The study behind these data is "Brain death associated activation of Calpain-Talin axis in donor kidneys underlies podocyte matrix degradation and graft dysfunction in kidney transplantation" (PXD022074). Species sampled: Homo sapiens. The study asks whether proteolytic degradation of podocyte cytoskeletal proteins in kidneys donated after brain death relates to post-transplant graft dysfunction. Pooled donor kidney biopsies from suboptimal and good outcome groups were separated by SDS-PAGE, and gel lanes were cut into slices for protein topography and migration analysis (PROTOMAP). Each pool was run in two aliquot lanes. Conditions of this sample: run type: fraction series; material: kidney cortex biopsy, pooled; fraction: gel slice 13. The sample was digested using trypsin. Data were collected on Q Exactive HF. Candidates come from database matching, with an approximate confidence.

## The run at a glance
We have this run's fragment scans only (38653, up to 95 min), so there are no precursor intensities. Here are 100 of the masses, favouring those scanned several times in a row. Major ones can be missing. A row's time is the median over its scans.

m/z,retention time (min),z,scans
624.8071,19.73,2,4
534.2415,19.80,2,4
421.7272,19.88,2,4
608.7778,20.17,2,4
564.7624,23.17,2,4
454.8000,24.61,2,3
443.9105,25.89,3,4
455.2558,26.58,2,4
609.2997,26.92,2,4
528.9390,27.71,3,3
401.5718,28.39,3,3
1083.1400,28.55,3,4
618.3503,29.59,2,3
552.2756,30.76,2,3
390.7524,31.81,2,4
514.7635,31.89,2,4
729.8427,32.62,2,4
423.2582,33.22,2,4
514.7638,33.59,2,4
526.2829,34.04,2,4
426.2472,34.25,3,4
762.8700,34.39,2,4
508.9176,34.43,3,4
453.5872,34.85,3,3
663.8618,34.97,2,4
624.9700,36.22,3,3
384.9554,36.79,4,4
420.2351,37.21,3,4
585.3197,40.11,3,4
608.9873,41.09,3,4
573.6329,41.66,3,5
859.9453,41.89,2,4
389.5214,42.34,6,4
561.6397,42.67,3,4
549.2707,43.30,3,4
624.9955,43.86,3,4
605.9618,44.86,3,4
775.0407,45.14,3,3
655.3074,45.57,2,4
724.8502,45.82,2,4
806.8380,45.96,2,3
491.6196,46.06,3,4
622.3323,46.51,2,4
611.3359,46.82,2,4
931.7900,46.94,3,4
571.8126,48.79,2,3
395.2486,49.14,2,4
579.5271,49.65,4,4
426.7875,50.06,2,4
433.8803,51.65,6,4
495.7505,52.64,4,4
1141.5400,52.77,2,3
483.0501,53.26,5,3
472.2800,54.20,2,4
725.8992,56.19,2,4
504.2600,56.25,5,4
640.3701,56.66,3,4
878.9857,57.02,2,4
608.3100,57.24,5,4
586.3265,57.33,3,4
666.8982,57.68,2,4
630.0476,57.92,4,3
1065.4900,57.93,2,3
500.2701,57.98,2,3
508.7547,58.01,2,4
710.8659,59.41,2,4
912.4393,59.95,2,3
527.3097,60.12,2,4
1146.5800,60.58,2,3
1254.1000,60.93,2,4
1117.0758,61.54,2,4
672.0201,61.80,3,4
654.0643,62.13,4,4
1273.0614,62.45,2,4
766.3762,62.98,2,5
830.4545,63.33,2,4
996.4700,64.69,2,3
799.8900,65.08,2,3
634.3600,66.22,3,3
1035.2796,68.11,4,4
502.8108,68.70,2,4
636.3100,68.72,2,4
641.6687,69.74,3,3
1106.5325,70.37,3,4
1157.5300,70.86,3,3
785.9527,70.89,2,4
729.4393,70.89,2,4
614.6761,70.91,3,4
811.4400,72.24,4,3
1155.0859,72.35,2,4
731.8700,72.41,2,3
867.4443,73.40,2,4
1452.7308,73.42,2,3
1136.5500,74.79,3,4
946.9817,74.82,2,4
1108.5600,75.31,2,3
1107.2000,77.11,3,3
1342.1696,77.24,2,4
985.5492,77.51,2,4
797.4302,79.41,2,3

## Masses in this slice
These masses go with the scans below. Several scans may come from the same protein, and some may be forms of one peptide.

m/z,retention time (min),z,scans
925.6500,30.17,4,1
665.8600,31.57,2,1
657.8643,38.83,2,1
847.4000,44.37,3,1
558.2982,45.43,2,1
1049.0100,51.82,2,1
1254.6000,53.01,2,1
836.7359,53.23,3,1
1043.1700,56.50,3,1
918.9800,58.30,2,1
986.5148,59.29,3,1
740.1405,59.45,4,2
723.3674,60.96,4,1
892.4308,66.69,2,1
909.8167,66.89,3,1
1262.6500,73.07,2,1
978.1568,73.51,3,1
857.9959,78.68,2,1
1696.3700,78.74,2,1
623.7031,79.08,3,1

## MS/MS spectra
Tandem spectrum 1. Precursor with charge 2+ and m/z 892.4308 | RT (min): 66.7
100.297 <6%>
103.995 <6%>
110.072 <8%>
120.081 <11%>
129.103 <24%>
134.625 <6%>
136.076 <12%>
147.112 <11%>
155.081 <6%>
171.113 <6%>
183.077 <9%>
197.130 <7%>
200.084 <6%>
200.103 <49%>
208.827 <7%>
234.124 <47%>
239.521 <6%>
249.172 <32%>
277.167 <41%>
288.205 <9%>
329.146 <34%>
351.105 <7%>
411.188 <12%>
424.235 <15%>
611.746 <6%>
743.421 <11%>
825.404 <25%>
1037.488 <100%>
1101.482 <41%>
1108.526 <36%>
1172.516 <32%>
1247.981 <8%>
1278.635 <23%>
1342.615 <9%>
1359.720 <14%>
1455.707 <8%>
Peaks accounted for: 120.081 is immonium F, 183.077 is b(2)-NH3, 200.103 is b(2), 288.205 is y(2), 329.146 is b(3), 825.404 is y(6)-CH4SO, 1037.488 is y(8)-CH4SO, 1101.482 is y(8), 1108.526 is y(9)-CH4SO, 1172.516 is y(9), 1342.615 is y(11), 1455.707 is y(12)
Candidates:
1. AQELGLAPDM[Oxidation]FFC[Carbamidomethyl]LR	very likely, 90%

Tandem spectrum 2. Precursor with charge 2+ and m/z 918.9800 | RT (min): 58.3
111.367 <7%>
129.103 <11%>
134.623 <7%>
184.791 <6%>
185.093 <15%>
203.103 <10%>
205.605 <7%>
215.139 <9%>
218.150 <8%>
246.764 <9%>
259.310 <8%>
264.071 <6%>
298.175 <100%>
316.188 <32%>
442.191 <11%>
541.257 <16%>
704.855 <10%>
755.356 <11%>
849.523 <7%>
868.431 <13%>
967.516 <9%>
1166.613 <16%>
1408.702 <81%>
Peaks accounted for: 129.103 is y(1)-H2O, 185.093 is b(2)-H2O, 203.103 is b(2), 215.139 is internal TL, 218.150 is y(2), 298.175 is b(3)-H2O, 316.188 is b(3), 442.191 is internal PSGAE, 704.855 is y(14)^2, 755.356 is y(7), 868.431 is y(8), 967.516 is y(9), 1408.702 is y(14)
Candidates:
1. TTLLPSGAEVLSYSEAAK	very likely, 90%

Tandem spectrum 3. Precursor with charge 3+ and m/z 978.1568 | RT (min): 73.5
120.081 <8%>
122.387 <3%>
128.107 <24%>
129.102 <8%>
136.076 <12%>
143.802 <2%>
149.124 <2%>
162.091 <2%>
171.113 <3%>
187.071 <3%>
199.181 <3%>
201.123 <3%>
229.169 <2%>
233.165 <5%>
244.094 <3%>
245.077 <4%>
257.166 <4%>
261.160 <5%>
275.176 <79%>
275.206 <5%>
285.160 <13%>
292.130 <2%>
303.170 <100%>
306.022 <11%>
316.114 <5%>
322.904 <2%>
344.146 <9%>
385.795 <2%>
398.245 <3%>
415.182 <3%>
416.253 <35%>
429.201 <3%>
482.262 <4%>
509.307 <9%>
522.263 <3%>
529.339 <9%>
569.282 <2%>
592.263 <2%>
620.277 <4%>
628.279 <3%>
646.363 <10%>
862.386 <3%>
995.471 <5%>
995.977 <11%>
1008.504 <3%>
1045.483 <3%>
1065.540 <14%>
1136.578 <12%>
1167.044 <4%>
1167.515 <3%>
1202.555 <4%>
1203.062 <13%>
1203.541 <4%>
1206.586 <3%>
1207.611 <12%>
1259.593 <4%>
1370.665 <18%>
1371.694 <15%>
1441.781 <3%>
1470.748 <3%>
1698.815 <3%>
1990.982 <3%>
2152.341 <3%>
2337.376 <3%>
Peaks accounted for: 120.081 is immonium F, 128.107 is a(1), 129.102 is y(1)-H2O, 136.076 is immonium Y, 187.071 is internal AD, 233.165 is internal FL-CO, 245.077 is internal DE, 261.160 is internal FL, 275.176 is a(2), 275.206 is y(2), 285.160 is b(2)-H2O, 303.170 is b(2), 316.114 is internal ADE, 344.146 is internal DEV, 398.245 is b(3)-H2O, 415.182 is internal ADEV, 416.253 is b(3), 509.307 is y(4), 529.339 is b(4), 646.363 is y(5), 995.471 is y(17)^2, 995.977 is y(17)^2 13C, 1065.540 is y(9), 1136.578 is y(10), 1167.044 is y(20)^2, 1202.555 is y(21)^2, 1207.611 is y(11), 1370.665 is y(12), 1698.815 is y(15)
Candidates:
1. [Acetyl]-LFLLADEVYQDNVYAAGSQFHSFKK	likely, 80%

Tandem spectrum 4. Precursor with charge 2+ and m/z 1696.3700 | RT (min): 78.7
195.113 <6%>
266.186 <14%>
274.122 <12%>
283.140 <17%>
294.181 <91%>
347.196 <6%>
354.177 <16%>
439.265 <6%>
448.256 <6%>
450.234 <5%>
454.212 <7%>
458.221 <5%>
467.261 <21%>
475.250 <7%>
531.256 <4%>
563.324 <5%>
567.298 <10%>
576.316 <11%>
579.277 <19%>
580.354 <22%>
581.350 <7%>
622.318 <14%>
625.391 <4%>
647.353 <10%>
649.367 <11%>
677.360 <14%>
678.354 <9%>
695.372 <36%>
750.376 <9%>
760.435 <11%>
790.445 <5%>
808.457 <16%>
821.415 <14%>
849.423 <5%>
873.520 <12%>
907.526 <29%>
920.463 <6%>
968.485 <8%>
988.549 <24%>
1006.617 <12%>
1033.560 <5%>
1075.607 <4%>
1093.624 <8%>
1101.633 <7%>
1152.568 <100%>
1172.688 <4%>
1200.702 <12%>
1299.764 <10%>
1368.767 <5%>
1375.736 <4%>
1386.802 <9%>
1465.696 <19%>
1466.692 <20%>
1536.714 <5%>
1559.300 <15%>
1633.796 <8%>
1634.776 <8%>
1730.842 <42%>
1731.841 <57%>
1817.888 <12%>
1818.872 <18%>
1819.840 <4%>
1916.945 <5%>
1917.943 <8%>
Peaks accounted for: 274.122 is b(2), 283.140 is internal PGQ, 294.181 is internal PPV, 347.196 is y(3), 354.177 is internal PGQA, 448.256 is internal PPVPG, 454.212 is internal C[Carbamidomethyl]PPV, 458.221 is y(4)-NH3, 467.261 is internal PGQAL, 475.250 is y(4), 531.256 is internal PSFAQ, 567.298 is b(5), 576.316 is internal PPVPGQ, 579.277 is internal PPAPTD, 622.318 is y(5), 750.376 is y(6), 821.415 is y(7), 849.423 is b(8), 920.463 is b(9), 968.485 is y(8), 1033.560 is b(10), 1152.568 is y(10), 1465.696 is y(13), 1466.692 is y(13) 13C, 1536.714 is y(14), 1633.796 is y(15), 1730.842 is y(16), 1731.841 is y(16) 13C, 1817.888 is y(17), 1916.945 is y(18), 1917.943 is y(18) 13C
Candidates:
1. LC[Carbamidomethyl]PPVPGQALLDLVVSPPAPTDPSFAQFQAEK via the M+2 peak	near certain, 98%

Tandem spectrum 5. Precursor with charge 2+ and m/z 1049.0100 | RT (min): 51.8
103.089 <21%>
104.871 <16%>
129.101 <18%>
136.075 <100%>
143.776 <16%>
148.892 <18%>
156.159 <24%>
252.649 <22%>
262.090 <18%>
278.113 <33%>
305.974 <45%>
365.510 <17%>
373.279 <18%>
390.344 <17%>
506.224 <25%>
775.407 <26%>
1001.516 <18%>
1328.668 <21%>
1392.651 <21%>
Peaks accounted for: 129.101 is y(1)-H2O, 136.075 is immonium Y, 278.113 is b(3), 506.224 is b(5), 775.407 is y(6), 1328.668 is y(12)-CH4SO, 1392.651 is y(12)
Candidates:
1. GGYVEVVNM[Oxidation]DAAVQQQMLK via the M+1 peak	toss-up, 55%
2. GGYVEVVNMDAAVQQQM[Oxidation]LK via the M+1 peak	long shot, 5%

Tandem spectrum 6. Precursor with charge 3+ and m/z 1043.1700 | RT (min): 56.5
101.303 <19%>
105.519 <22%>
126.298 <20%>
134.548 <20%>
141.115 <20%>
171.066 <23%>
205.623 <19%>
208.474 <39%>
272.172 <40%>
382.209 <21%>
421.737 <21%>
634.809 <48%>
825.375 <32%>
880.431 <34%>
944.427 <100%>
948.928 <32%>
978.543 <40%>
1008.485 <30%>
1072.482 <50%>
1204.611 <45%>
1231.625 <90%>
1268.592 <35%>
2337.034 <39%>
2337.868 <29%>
Peaks accounted for: 272.172 is y(2), 382.209 is internal PVQG, 634.809 is y(11)^2, 880.431 is y(8)-CH4SO, 944.427 is y(8), 948.928 is y(17)^2, 1008.485 is y(9)-CH4SO, 1072.482 is y(9), 1204.611 is y(11)-CH4SO, 1231.625 is b(11), 1268.592 is y(11)
Candidates:
1. AKLTEQVFNEAPGISC[Carbamidomethyl]NPVQGAM[Oxidation]YSFPR	toss-up, 60%

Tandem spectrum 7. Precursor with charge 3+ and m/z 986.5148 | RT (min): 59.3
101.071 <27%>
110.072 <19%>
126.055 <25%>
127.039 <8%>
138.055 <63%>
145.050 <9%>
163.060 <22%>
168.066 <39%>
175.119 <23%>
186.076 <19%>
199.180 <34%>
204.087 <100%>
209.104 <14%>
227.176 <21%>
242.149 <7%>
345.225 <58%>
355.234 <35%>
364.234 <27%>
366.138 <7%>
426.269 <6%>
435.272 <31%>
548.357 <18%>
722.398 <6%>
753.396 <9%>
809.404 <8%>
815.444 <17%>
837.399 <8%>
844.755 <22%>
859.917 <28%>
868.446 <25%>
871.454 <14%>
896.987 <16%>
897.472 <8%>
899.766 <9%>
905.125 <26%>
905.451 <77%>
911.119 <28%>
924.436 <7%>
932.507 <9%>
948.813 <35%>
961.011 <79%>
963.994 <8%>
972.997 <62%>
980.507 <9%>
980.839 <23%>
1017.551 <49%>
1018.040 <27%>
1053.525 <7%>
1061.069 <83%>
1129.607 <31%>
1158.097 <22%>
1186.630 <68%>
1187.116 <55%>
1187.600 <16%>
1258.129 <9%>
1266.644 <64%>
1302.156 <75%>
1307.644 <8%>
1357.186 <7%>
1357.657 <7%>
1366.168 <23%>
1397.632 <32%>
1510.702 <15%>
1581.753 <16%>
Peaks accounted for: 101.071 is immonium Q, 110.072 is immonium H, 175.119 is y(1), 199.180 is a(2), 227.176 is b(2), 242.149 is internal LQ, 345.225 is y(3), 355.234 is b(3), 426.269 is b(4), 722.398 is y(13)^2, 809.404 is a(8), 815.444 is y(15)^2, 837.399 is b(8), 896.987 is y(16)^2, 911.119 is y(26)^3, 924.436 is b(9), 932.507 is y(17)^2, 948.813 is y(27)^3, 961.011 is y(18)^2, 980.507 is precursor-H2O^3, 980.839 is precursor-NH3^3, 1017.551 is y(19)^2, 1061.069 is y(20)^2, 1129.607 is y(21)^2, 1158.097 is y(22)^2, 1186.630 is y(23)^2, 1258.129 is y(24)-NH3^2, 1266.644 is y(24)^2, 1302.156 is y(25)^2, 1357.186 is y(26)-H2O^2, 1357.657 is y(26)-NH3^2, 1366.168 is y(26)^2
Candidates:
1. ILQAC[Carbamidomethyl]GGHSLGAYSVSSGIQLIREDVAR	near certain, 99%

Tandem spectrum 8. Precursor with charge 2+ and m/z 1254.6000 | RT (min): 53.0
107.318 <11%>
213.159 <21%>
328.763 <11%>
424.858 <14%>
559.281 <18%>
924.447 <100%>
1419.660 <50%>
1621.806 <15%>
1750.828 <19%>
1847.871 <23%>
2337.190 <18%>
Peaks accounted for: 213.159 is b(2), 559.281 is y(5), 924.447 is y(17)^2, 1419.660 is y(13), 1750.828 is y(16), 1847.871 is y(17)
Candidates:
1. VLMEMGPPYAGQQELASFHSTSK	toss-up, 60%

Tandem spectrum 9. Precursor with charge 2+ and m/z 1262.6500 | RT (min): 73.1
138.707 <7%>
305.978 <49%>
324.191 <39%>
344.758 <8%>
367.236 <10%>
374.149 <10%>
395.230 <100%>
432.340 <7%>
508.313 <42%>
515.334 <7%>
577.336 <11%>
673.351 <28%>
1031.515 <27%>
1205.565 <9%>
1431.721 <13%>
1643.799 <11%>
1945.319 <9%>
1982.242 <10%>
Peaks accounted for: 324.191 is b(3), 367.236 is a(4), 374.149 is internal C[Carbamidomethyl]VN, 395.230 is b(4), 508.313 is b(5), 673.351 is y(6), 1031.515 is y(9), 1205.565 is y(11), 1431.721 is y(13), 1643.799 is y(15)
Candidates:
1. [Gln->pyro-Glu]-QVLALC[Carbamidomethyl]VNPDLLSSPNFPDDAKK	very likely, 90%

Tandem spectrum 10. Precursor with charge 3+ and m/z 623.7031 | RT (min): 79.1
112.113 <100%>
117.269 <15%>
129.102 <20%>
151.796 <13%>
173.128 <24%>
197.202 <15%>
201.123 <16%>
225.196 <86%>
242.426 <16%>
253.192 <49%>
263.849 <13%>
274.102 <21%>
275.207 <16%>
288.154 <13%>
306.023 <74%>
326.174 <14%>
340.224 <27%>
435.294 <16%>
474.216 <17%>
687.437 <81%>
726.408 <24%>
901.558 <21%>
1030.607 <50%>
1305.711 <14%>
Peaks accounted for: 112.113 is a(1), 129.102 is y(1)-H2O, 173.128 is internal LS-CO, 201.123 is internal LS, 225.196 is a(2), 253.192 is b(2), 274.102 is internal SAD, 275.207 is y(2), 288.154 is internal SIS, 340.224 is b(3), 435.294 is b(4)-H2O, 687.437 is y(6), 726.408 is b(7), 901.558 is y(8), 1030.607 is y(9)
Candidates:
1. [Delta:H(2)C(2)]-ILSISADIETIGEILKK	toss-up, 40%

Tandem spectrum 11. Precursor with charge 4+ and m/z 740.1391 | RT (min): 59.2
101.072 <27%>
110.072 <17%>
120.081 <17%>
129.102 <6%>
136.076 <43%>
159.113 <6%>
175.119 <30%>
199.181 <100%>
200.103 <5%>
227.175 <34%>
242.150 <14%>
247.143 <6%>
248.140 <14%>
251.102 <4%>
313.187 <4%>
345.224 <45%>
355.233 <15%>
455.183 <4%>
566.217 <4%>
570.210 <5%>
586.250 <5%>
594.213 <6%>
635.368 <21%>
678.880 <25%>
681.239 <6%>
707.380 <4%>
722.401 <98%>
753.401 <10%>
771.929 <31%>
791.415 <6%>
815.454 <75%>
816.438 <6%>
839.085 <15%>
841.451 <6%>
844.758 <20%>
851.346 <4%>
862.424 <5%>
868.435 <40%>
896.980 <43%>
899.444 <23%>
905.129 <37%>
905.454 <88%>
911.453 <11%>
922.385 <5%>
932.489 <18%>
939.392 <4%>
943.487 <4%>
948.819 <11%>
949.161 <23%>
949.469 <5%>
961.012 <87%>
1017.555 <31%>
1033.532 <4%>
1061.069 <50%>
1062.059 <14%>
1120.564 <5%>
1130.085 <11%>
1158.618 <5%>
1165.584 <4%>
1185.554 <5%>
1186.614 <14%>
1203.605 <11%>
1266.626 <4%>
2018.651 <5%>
The same neutral mass as scan 7, at another charge and at about the same time. Recurring here: that scan's y(16)^2, y(17)^2, y(18)^2, y(19)^2, y(20)^2, y(23)^2, y(24)^2 and y(27)^3.
Peaks accounted for: 101.072 is immonium Q, 110.072 is immonium H, 136.076 is immonium Y, 175.119 is y(1), 199.181 is a(2), 200.103 is internal QA, 227.175 is b(2), 242.150 is internal LQ, 251.102 is internal YS, 313.187 is internal LQA, 345.224 is y(3), 355.233 is b(3), 635.368 is y(11)^2, 678.880 is y(12)^2, 722.401 is y(13)^2, 753.401 is y(21)^3, 771.929 is y(14)^2, 791.415 is y(23)^3, 815.454 is y(15)^2, 841.451 is y(7)-NH3, 844.758 is y(24)^3, 868.435 is y(25)^3, 896.980 is y(16)^2, 932.489 is y(17)^2, 948.819 is y(27)^3, 949.161 is y(27)^3 13C, 961.012 is y(18)^2, 1017.555 is y(19)^2, 1061.069 is y(20)^2, 1165.584 is b(12), 1186.614 is y(23)^2, 1266.626 is y(24)^2
Candidates:
1. ILQAC[Carbamidomethyl]GGHSLGAYSVSSGIQLIREDVAR	near certain, 99%

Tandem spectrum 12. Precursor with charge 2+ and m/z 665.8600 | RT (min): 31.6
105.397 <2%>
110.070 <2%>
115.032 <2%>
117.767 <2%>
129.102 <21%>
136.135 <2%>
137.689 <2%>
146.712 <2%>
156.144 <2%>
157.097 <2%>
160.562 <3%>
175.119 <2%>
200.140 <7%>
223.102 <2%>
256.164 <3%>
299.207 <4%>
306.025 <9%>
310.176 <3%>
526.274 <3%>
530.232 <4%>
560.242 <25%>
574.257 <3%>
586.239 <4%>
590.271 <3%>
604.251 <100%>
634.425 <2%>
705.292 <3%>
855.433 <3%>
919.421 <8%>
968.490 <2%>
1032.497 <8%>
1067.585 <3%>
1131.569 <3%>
Peaks accounted for: 175.119 is y(1), 200.140 is b(2), 299.207 is b(3), 526.274 is y(5)-CH4SO, 590.271 is y(5), 705.292 is y(6), 919.421 is y(8), 1032.497 is y(9), 1067.585 is y(10)-CH4SO, 1131.569 is y(10)
Candidates:
1. AKVLTLDGM[Oxidation]NPR	very likely, 90%

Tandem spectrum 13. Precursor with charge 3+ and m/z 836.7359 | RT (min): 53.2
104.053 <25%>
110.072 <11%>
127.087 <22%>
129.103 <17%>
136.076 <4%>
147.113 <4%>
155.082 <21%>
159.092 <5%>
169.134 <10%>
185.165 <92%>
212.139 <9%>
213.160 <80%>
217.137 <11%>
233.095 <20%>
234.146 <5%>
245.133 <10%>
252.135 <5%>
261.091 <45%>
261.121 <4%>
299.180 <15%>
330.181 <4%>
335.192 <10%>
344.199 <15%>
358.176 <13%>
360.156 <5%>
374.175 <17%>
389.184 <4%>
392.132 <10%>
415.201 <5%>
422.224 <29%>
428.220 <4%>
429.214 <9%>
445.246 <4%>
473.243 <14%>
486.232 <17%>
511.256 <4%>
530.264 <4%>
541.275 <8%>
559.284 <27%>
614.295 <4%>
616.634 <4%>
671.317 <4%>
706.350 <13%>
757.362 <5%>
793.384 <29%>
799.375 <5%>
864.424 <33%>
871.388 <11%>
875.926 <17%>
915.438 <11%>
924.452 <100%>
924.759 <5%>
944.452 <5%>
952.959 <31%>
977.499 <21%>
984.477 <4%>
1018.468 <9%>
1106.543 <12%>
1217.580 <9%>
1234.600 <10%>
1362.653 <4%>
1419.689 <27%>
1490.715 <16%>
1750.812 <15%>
Peaks accounted for: 104.053 is immonium M, 110.072 is immonium H, 127.087 is internal GP-CO, 129.103 is y(1)-H2O, 136.076 is immonium Y, 147.113 is y(1), 155.082 is internal GP, 159.092 is y(3)-H2O^2, 185.165 is a(2), 213.160 is b(2), 217.137 is internal LM-CO, 233.095 is internal ME-CO, 234.146 is y(2), 245.133 is internal LM, 252.135 is internal GPP, 261.091 is internal ME, 261.121 is internal PY, 335.192 is y(3), 344.199 is b(3), 358.176 is internal PPY, 374.175 is internal LME, 389.184 is internal PYAG, 392.132 is internal MEM, 422.224 is y(4), 429.214 is internal PPYA, 445.246 is a(4), 473.243 is b(4), 486.232 is internal PPYAG, 541.275 is y(5)-H2O, 559.284 is y(5), 614.295 is internal PPYAGQ, 706.350 is y(6), 793.384 is y(7), 864.424 is y(8), 875.926 is y(16)^2, 915.438 is y(17)-H2O^2, 924.452 is y(17)^2, 944.452 is y(18)-NH3^2, 952.959 is y(18)^2, 977.499 is y(9), 1018.468 is b(9), 1106.543 is y(10), 1217.580 is y(11)-NH3, 1234.600 is y(11), 1362.653 is y(12), 1419.689 is y(13), 1490.715 is y(14), 1750.812 is y(16)
Candidates:
1. VLMEMGPPYAGQQELASFHSTSK	near certain, 99%

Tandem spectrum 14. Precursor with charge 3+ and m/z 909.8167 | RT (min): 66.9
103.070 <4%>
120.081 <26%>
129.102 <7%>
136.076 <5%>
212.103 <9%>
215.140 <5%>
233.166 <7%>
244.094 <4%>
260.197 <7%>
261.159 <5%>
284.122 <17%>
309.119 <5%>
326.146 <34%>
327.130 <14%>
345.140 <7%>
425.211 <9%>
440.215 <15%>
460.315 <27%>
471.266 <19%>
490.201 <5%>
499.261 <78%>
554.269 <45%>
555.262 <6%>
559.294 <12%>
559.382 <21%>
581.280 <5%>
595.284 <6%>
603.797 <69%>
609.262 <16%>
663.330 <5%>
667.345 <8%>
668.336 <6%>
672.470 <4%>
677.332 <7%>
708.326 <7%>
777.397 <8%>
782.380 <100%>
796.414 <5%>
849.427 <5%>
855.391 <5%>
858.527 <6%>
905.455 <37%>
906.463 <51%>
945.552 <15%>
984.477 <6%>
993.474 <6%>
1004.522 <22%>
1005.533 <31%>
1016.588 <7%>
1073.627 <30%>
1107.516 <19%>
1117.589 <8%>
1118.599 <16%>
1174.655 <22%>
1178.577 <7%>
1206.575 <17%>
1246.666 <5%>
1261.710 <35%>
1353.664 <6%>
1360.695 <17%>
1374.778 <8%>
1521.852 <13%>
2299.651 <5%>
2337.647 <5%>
Peaks accounted for: 120.081 is immonium F, 129.102 is y(1)-H2O, 212.103 is internal PN, 233.166 is internal FL-CO, 260.197 is y(2), 261.159 is internal FL, 284.122 is internal PAD, 326.146 is internal PNN, 327.130 is internal DPN, 425.211 is internal PNNV, 440.215 is b(9)^2, 460.315 is y(4), 471.266 is a(5), 499.261 is b(5), 554.269 is b(11)^2, 559.382 is y(5), 595.284 is b(12)-NH3^2, 603.797 is b(12)^2, 609.262 is internal PADPNN, 667.345 is b(7), 668.336 is b(13)-H2O^2, 672.470 is y(6), 677.332 is b(13)^2, 777.397 is b(15)^2, 782.380 is b(8), 858.527 is y(8), 945.552 is y(9), 984.477 is b(20)-NH3^2, 993.474 is b(10), 1016.588 is y(10), 1073.627 is y(11), 1107.516 is b(11), 1174.655 is y(12), 1206.575 is b(12), 1261.710 is y(13), 1353.664 is b(13), 1374.778 is y(14), 1521.852 is y(15)
Candidates:
1. RDGGIPADPNNVFLSTGASDAIVTVLK	near certain, 99%
Probable second peptide in the scan: ENTLNQLVGAAFGAAGQR, charge 2, m/z 908.97; its peaks: 244.094 is b(2), 345.140 is b(3), 559.294 is y(6), 905.455 is y(10), 1004.522 is y(11)

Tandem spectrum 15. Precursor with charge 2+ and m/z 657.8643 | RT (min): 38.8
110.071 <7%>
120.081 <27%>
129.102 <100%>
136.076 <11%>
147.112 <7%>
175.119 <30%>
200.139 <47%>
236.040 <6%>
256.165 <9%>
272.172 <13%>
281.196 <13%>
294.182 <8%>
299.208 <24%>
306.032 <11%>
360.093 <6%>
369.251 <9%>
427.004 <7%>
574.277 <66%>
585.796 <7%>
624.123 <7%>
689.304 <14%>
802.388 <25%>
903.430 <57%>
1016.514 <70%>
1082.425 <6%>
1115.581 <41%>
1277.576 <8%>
Against scan 12, the neutral mass is about 15.99 Da lighter. Shared peaks include that scan's b(2), b(3) and y(1). Moved by the same mass: scan 12's y(5) to 574.277, y(6) to 689.304, y(8) to 903.430, y(9) to 1016.514, y(10) to 1115.581.
Peaks accounted for: 175.119 is y(1), 200.139 is b(2), 272.172 is y(2), 281.196 is b(3)-H2O, 299.208 is b(3), 574.277 is y(5), 689.304 is y(6), 802.388 is y(7), 903.430 is y(8), 1016.514 is y(9), 1115.581 is y(10)
Candidates:
1. AKVLTLDGMNPR	near certain, 99%

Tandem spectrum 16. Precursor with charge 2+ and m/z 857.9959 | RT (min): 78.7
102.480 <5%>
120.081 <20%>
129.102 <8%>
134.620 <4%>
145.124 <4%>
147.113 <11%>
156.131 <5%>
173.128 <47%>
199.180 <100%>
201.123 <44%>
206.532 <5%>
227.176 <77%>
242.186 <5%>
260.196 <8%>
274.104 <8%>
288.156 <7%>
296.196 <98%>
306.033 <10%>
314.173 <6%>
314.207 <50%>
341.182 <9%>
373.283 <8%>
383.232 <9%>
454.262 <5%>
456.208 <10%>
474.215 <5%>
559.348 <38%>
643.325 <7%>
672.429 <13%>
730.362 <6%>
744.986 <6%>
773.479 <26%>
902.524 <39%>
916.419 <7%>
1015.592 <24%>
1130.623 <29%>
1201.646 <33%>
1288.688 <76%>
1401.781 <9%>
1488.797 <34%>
Peaks accounted for: 129.102 is y(1)-H2O, 147.113 is y(1), 173.128 is internal LS-CO, 199.180 is a(2), 201.123 is internal LS, 227.176 is b(2), 242.186 is y(2)-H2O, 260.196 is y(2), 274.104 is internal SAD, 288.156 is internal SIS, 296.196 is b(3)-H2O, 314.207 is b(3), 373.283 is y(3), 559.348 is y(5), 672.429 is y(6), 773.479 is y(7), 902.524 is y(8), 1015.592 is y(9), 1130.623 is y(10), 1201.646 is y(11), 1288.688 is y(12), 1401.781 is y(13), 1488.797 is y(14)
Candidates:
1. ILSISADIETIGEILK	near certain, 99%

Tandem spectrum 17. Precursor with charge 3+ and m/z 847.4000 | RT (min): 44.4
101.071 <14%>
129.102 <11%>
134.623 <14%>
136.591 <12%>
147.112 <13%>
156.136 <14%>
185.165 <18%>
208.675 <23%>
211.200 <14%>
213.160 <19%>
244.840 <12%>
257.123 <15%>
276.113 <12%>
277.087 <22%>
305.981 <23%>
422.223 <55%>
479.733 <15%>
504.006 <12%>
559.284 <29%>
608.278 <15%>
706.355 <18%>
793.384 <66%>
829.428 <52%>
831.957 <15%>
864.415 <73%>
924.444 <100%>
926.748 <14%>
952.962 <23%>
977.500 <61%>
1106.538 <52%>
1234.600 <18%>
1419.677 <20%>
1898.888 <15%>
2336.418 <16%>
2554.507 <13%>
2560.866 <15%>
Against scan 13, the neutral mass is about 31.99 Da heavier. The peaks in common include that scan's y(7), y(8), y(9), y(10), y(11), y(13), y(17)^2 and y(18)^2.
Peaks accounted for: 101.071 is immonium Q, 129.102 is y(1)-H2O, 147.112 is y(1), 185.165 is a(2), 213.160 is b(2), 257.123 is internal QQ, 422.223 is y(4), 559.284 is y(5), 706.355 is y(6), 793.384 is y(7), 864.415 is y(8), 924.444 is y(17)^2, 952.962 is y(18)^2, 977.500 is y(9), 1106.538 is y(10), 1234.600 is y(11), 1419.677 is y(13)
Candidates:
1. VLM[Oxidation]EM[Oxidation]GPPYAGQQELASFHSTSK	near certain, 99%

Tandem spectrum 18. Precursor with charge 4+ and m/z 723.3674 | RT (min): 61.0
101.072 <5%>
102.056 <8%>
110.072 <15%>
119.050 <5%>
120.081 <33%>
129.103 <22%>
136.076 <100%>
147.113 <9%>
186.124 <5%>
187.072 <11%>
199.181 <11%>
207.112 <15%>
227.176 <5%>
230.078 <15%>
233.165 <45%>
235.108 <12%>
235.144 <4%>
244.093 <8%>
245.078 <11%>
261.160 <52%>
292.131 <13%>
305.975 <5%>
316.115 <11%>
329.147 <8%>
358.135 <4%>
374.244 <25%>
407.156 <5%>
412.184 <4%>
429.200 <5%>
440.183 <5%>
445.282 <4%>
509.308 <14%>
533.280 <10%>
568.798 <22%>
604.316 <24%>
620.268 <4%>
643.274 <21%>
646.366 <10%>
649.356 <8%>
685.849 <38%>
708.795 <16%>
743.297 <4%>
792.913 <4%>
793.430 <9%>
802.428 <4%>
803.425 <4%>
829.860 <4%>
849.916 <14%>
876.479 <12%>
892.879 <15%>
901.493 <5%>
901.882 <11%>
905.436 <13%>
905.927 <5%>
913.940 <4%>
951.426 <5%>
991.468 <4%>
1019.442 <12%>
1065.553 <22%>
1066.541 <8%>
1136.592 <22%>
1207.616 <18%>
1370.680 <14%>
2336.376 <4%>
Peaks accounted for: 101.072 is immonium Q, 102.056 is immonium E, 110.072 is immonium H, 120.081 is immonium F, 129.103 is y(1)-H2O, 136.076 is immonium Y, 147.113 is y(1), 187.072 is internal AD, 199.181 is internal LL-CO, 207.112 is internal YA-CO, 227.176 is internal LL, 230.078 is internal DN, 233.165 is a(2), 235.108 is internal YA, 244.093 is internal QD, 245.078 is internal DE, 261.160 is b(2), 292.131 is internal YQ, 316.115 is internal ADE, 329.147 is internal DNV, 358.135 is internal QDN, 374.244 is b(3), 407.156 is internal YQD, 429.200 is internal LADE, 445.282 is internal FLLA, 509.308 is y(4), 533.280 is y(9)^2, 568.798 is y(10)^2, 604.316 is y(11)^2, 646.366 is y(5), 685.849 is y(12)^2, 793.430 is y(6), 802.428 is b(7), 849.916 is y(15)^2, 901.493 is b(8), 905.436 is y(16)-NH3^2, 913.940 is y(16)^2, 1065.553 is y(9), 1136.592 is y(10), 1207.616 is y(11), 1370.680 is y(12)
Candidates:
1. LFLLADEVYQDNVYAAGSQFHSFKK	near certain, 99%

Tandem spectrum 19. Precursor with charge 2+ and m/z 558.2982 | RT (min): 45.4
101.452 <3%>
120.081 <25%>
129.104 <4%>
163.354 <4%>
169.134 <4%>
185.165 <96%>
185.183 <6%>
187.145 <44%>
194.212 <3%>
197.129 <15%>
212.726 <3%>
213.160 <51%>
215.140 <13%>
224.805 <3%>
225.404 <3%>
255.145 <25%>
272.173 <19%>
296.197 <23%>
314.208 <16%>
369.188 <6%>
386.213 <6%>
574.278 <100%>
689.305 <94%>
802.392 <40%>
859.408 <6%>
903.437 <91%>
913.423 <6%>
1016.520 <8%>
Compared with scan 15, the neutral mass is about 199.13 Da lighter. The peaks in common include scan 15's y(2), y(5), y(6), y(7), y(8) and y(9).
Peaks accounted for: 185.165 is a(2), 187.145 is internal LT-CO, 197.129 is internal LT-H2O, 213.160 is b(2), 215.140 is internal LT, 255.145 is y(2)-NH3, 272.173 is y(2), 296.197 is b(3)-H2O, 314.208 is b(3), 369.188 is y(3)-NH3, 386.213 is y(3), 574.278 is y(5), 689.305 is y(6), 802.392 is y(7), 903.437 is y(8), 1016.520 is y(9)
Candidates:
1. VLTLDGMNPR	near certain, 99%

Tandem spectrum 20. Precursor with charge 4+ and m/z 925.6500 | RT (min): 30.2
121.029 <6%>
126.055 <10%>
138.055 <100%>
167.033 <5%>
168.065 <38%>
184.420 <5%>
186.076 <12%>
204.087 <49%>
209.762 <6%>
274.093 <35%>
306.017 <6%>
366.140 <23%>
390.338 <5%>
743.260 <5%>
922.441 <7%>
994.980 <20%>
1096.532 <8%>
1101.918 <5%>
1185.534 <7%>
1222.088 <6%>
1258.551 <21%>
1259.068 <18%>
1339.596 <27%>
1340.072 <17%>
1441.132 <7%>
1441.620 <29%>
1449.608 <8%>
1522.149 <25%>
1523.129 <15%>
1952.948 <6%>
Peaks accounted for: none made
Candidates: unknown

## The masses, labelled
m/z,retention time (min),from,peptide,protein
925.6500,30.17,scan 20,unlabelled,-
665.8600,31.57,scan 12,AKVLTLDGM[Oxidation]NPR,GPT
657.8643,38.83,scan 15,AKVLTLDGMNPR,GPT
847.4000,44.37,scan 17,VLM[Oxidation]EM[Oxidation]GPPYAGQQELASFHSTSK,GPT
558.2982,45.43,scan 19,VLTLDGMNPR,GPT
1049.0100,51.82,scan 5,GGYVEVVNM[Oxidation]DAAVQQQMLK via the M+1 peak (uncertain),"GPT, if the peptide is right"
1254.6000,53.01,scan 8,VLMEMGPPYAGQQELASFHSTSK (uncertain),"GPT, if the peptide is right"
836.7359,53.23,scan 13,VLMEMGPPYAGQQELASFHSTSK,GPT
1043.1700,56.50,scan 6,AKLTEQVFNEAPGISC[Carbamidomethyl]NPVQGAM[Oxidation]YSFPR (uncertain),"GPT, if the peptide is right"
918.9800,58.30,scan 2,TTLLPSGAEVLSYSEAAK,STEAP4
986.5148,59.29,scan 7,ILQAC[Carbamidomethyl]GGHSLGAYSVSSGIQLIREDVAR,GPT
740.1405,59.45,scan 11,ILQAC[Carbamidomethyl]GGHSLGAYSVSSGIQLIREDVAR,GPT
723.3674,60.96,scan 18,LFLLADEVYQDNVYAAGSQFHSFKK,GPT
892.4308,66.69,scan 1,AQELGLAPDM[Oxidation]FFC[Carbamidomethyl]LR,GPT
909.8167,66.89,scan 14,RDGGIPADPNNVFLSTGASDAIVTVLK,GPT
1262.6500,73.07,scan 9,[Gln->pyro-Glu]-QVLALC[Carbamidomethyl]VNPDLLSSPNFPDDAKK,GPT
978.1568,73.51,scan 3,[Acetyl]-LFLLADEVYQDNVYAAGSQFHSFKK (uncertain),"GPT, if the peptide is right"
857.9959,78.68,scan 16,ILSISADIETIGEILK,HNRNPK
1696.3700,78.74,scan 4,LC[Carbamidomethyl]PPVPGQALLDLVVSPPAPTDPSFAQFQAEK via the M+2 peak,GPT
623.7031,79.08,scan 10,[Delta:H(2)C(2)]-ILSISADIETIGEILKK (only a guess),"HNRNPK, if the peptide is right"

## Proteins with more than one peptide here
- Scans 1, 4, 7, 9, 11, 12, 13, 14, 15, 17, 18 and 19: 9 peptides of Alanine aminotransferase 1 (GPT, P24298). These scans cover residues 18-29, 84-106, 111-138, 143-169, 267-314, 348-379 and 428-442 of its 496 residues. Scans 3, 5, 6 and 8 may belong here too.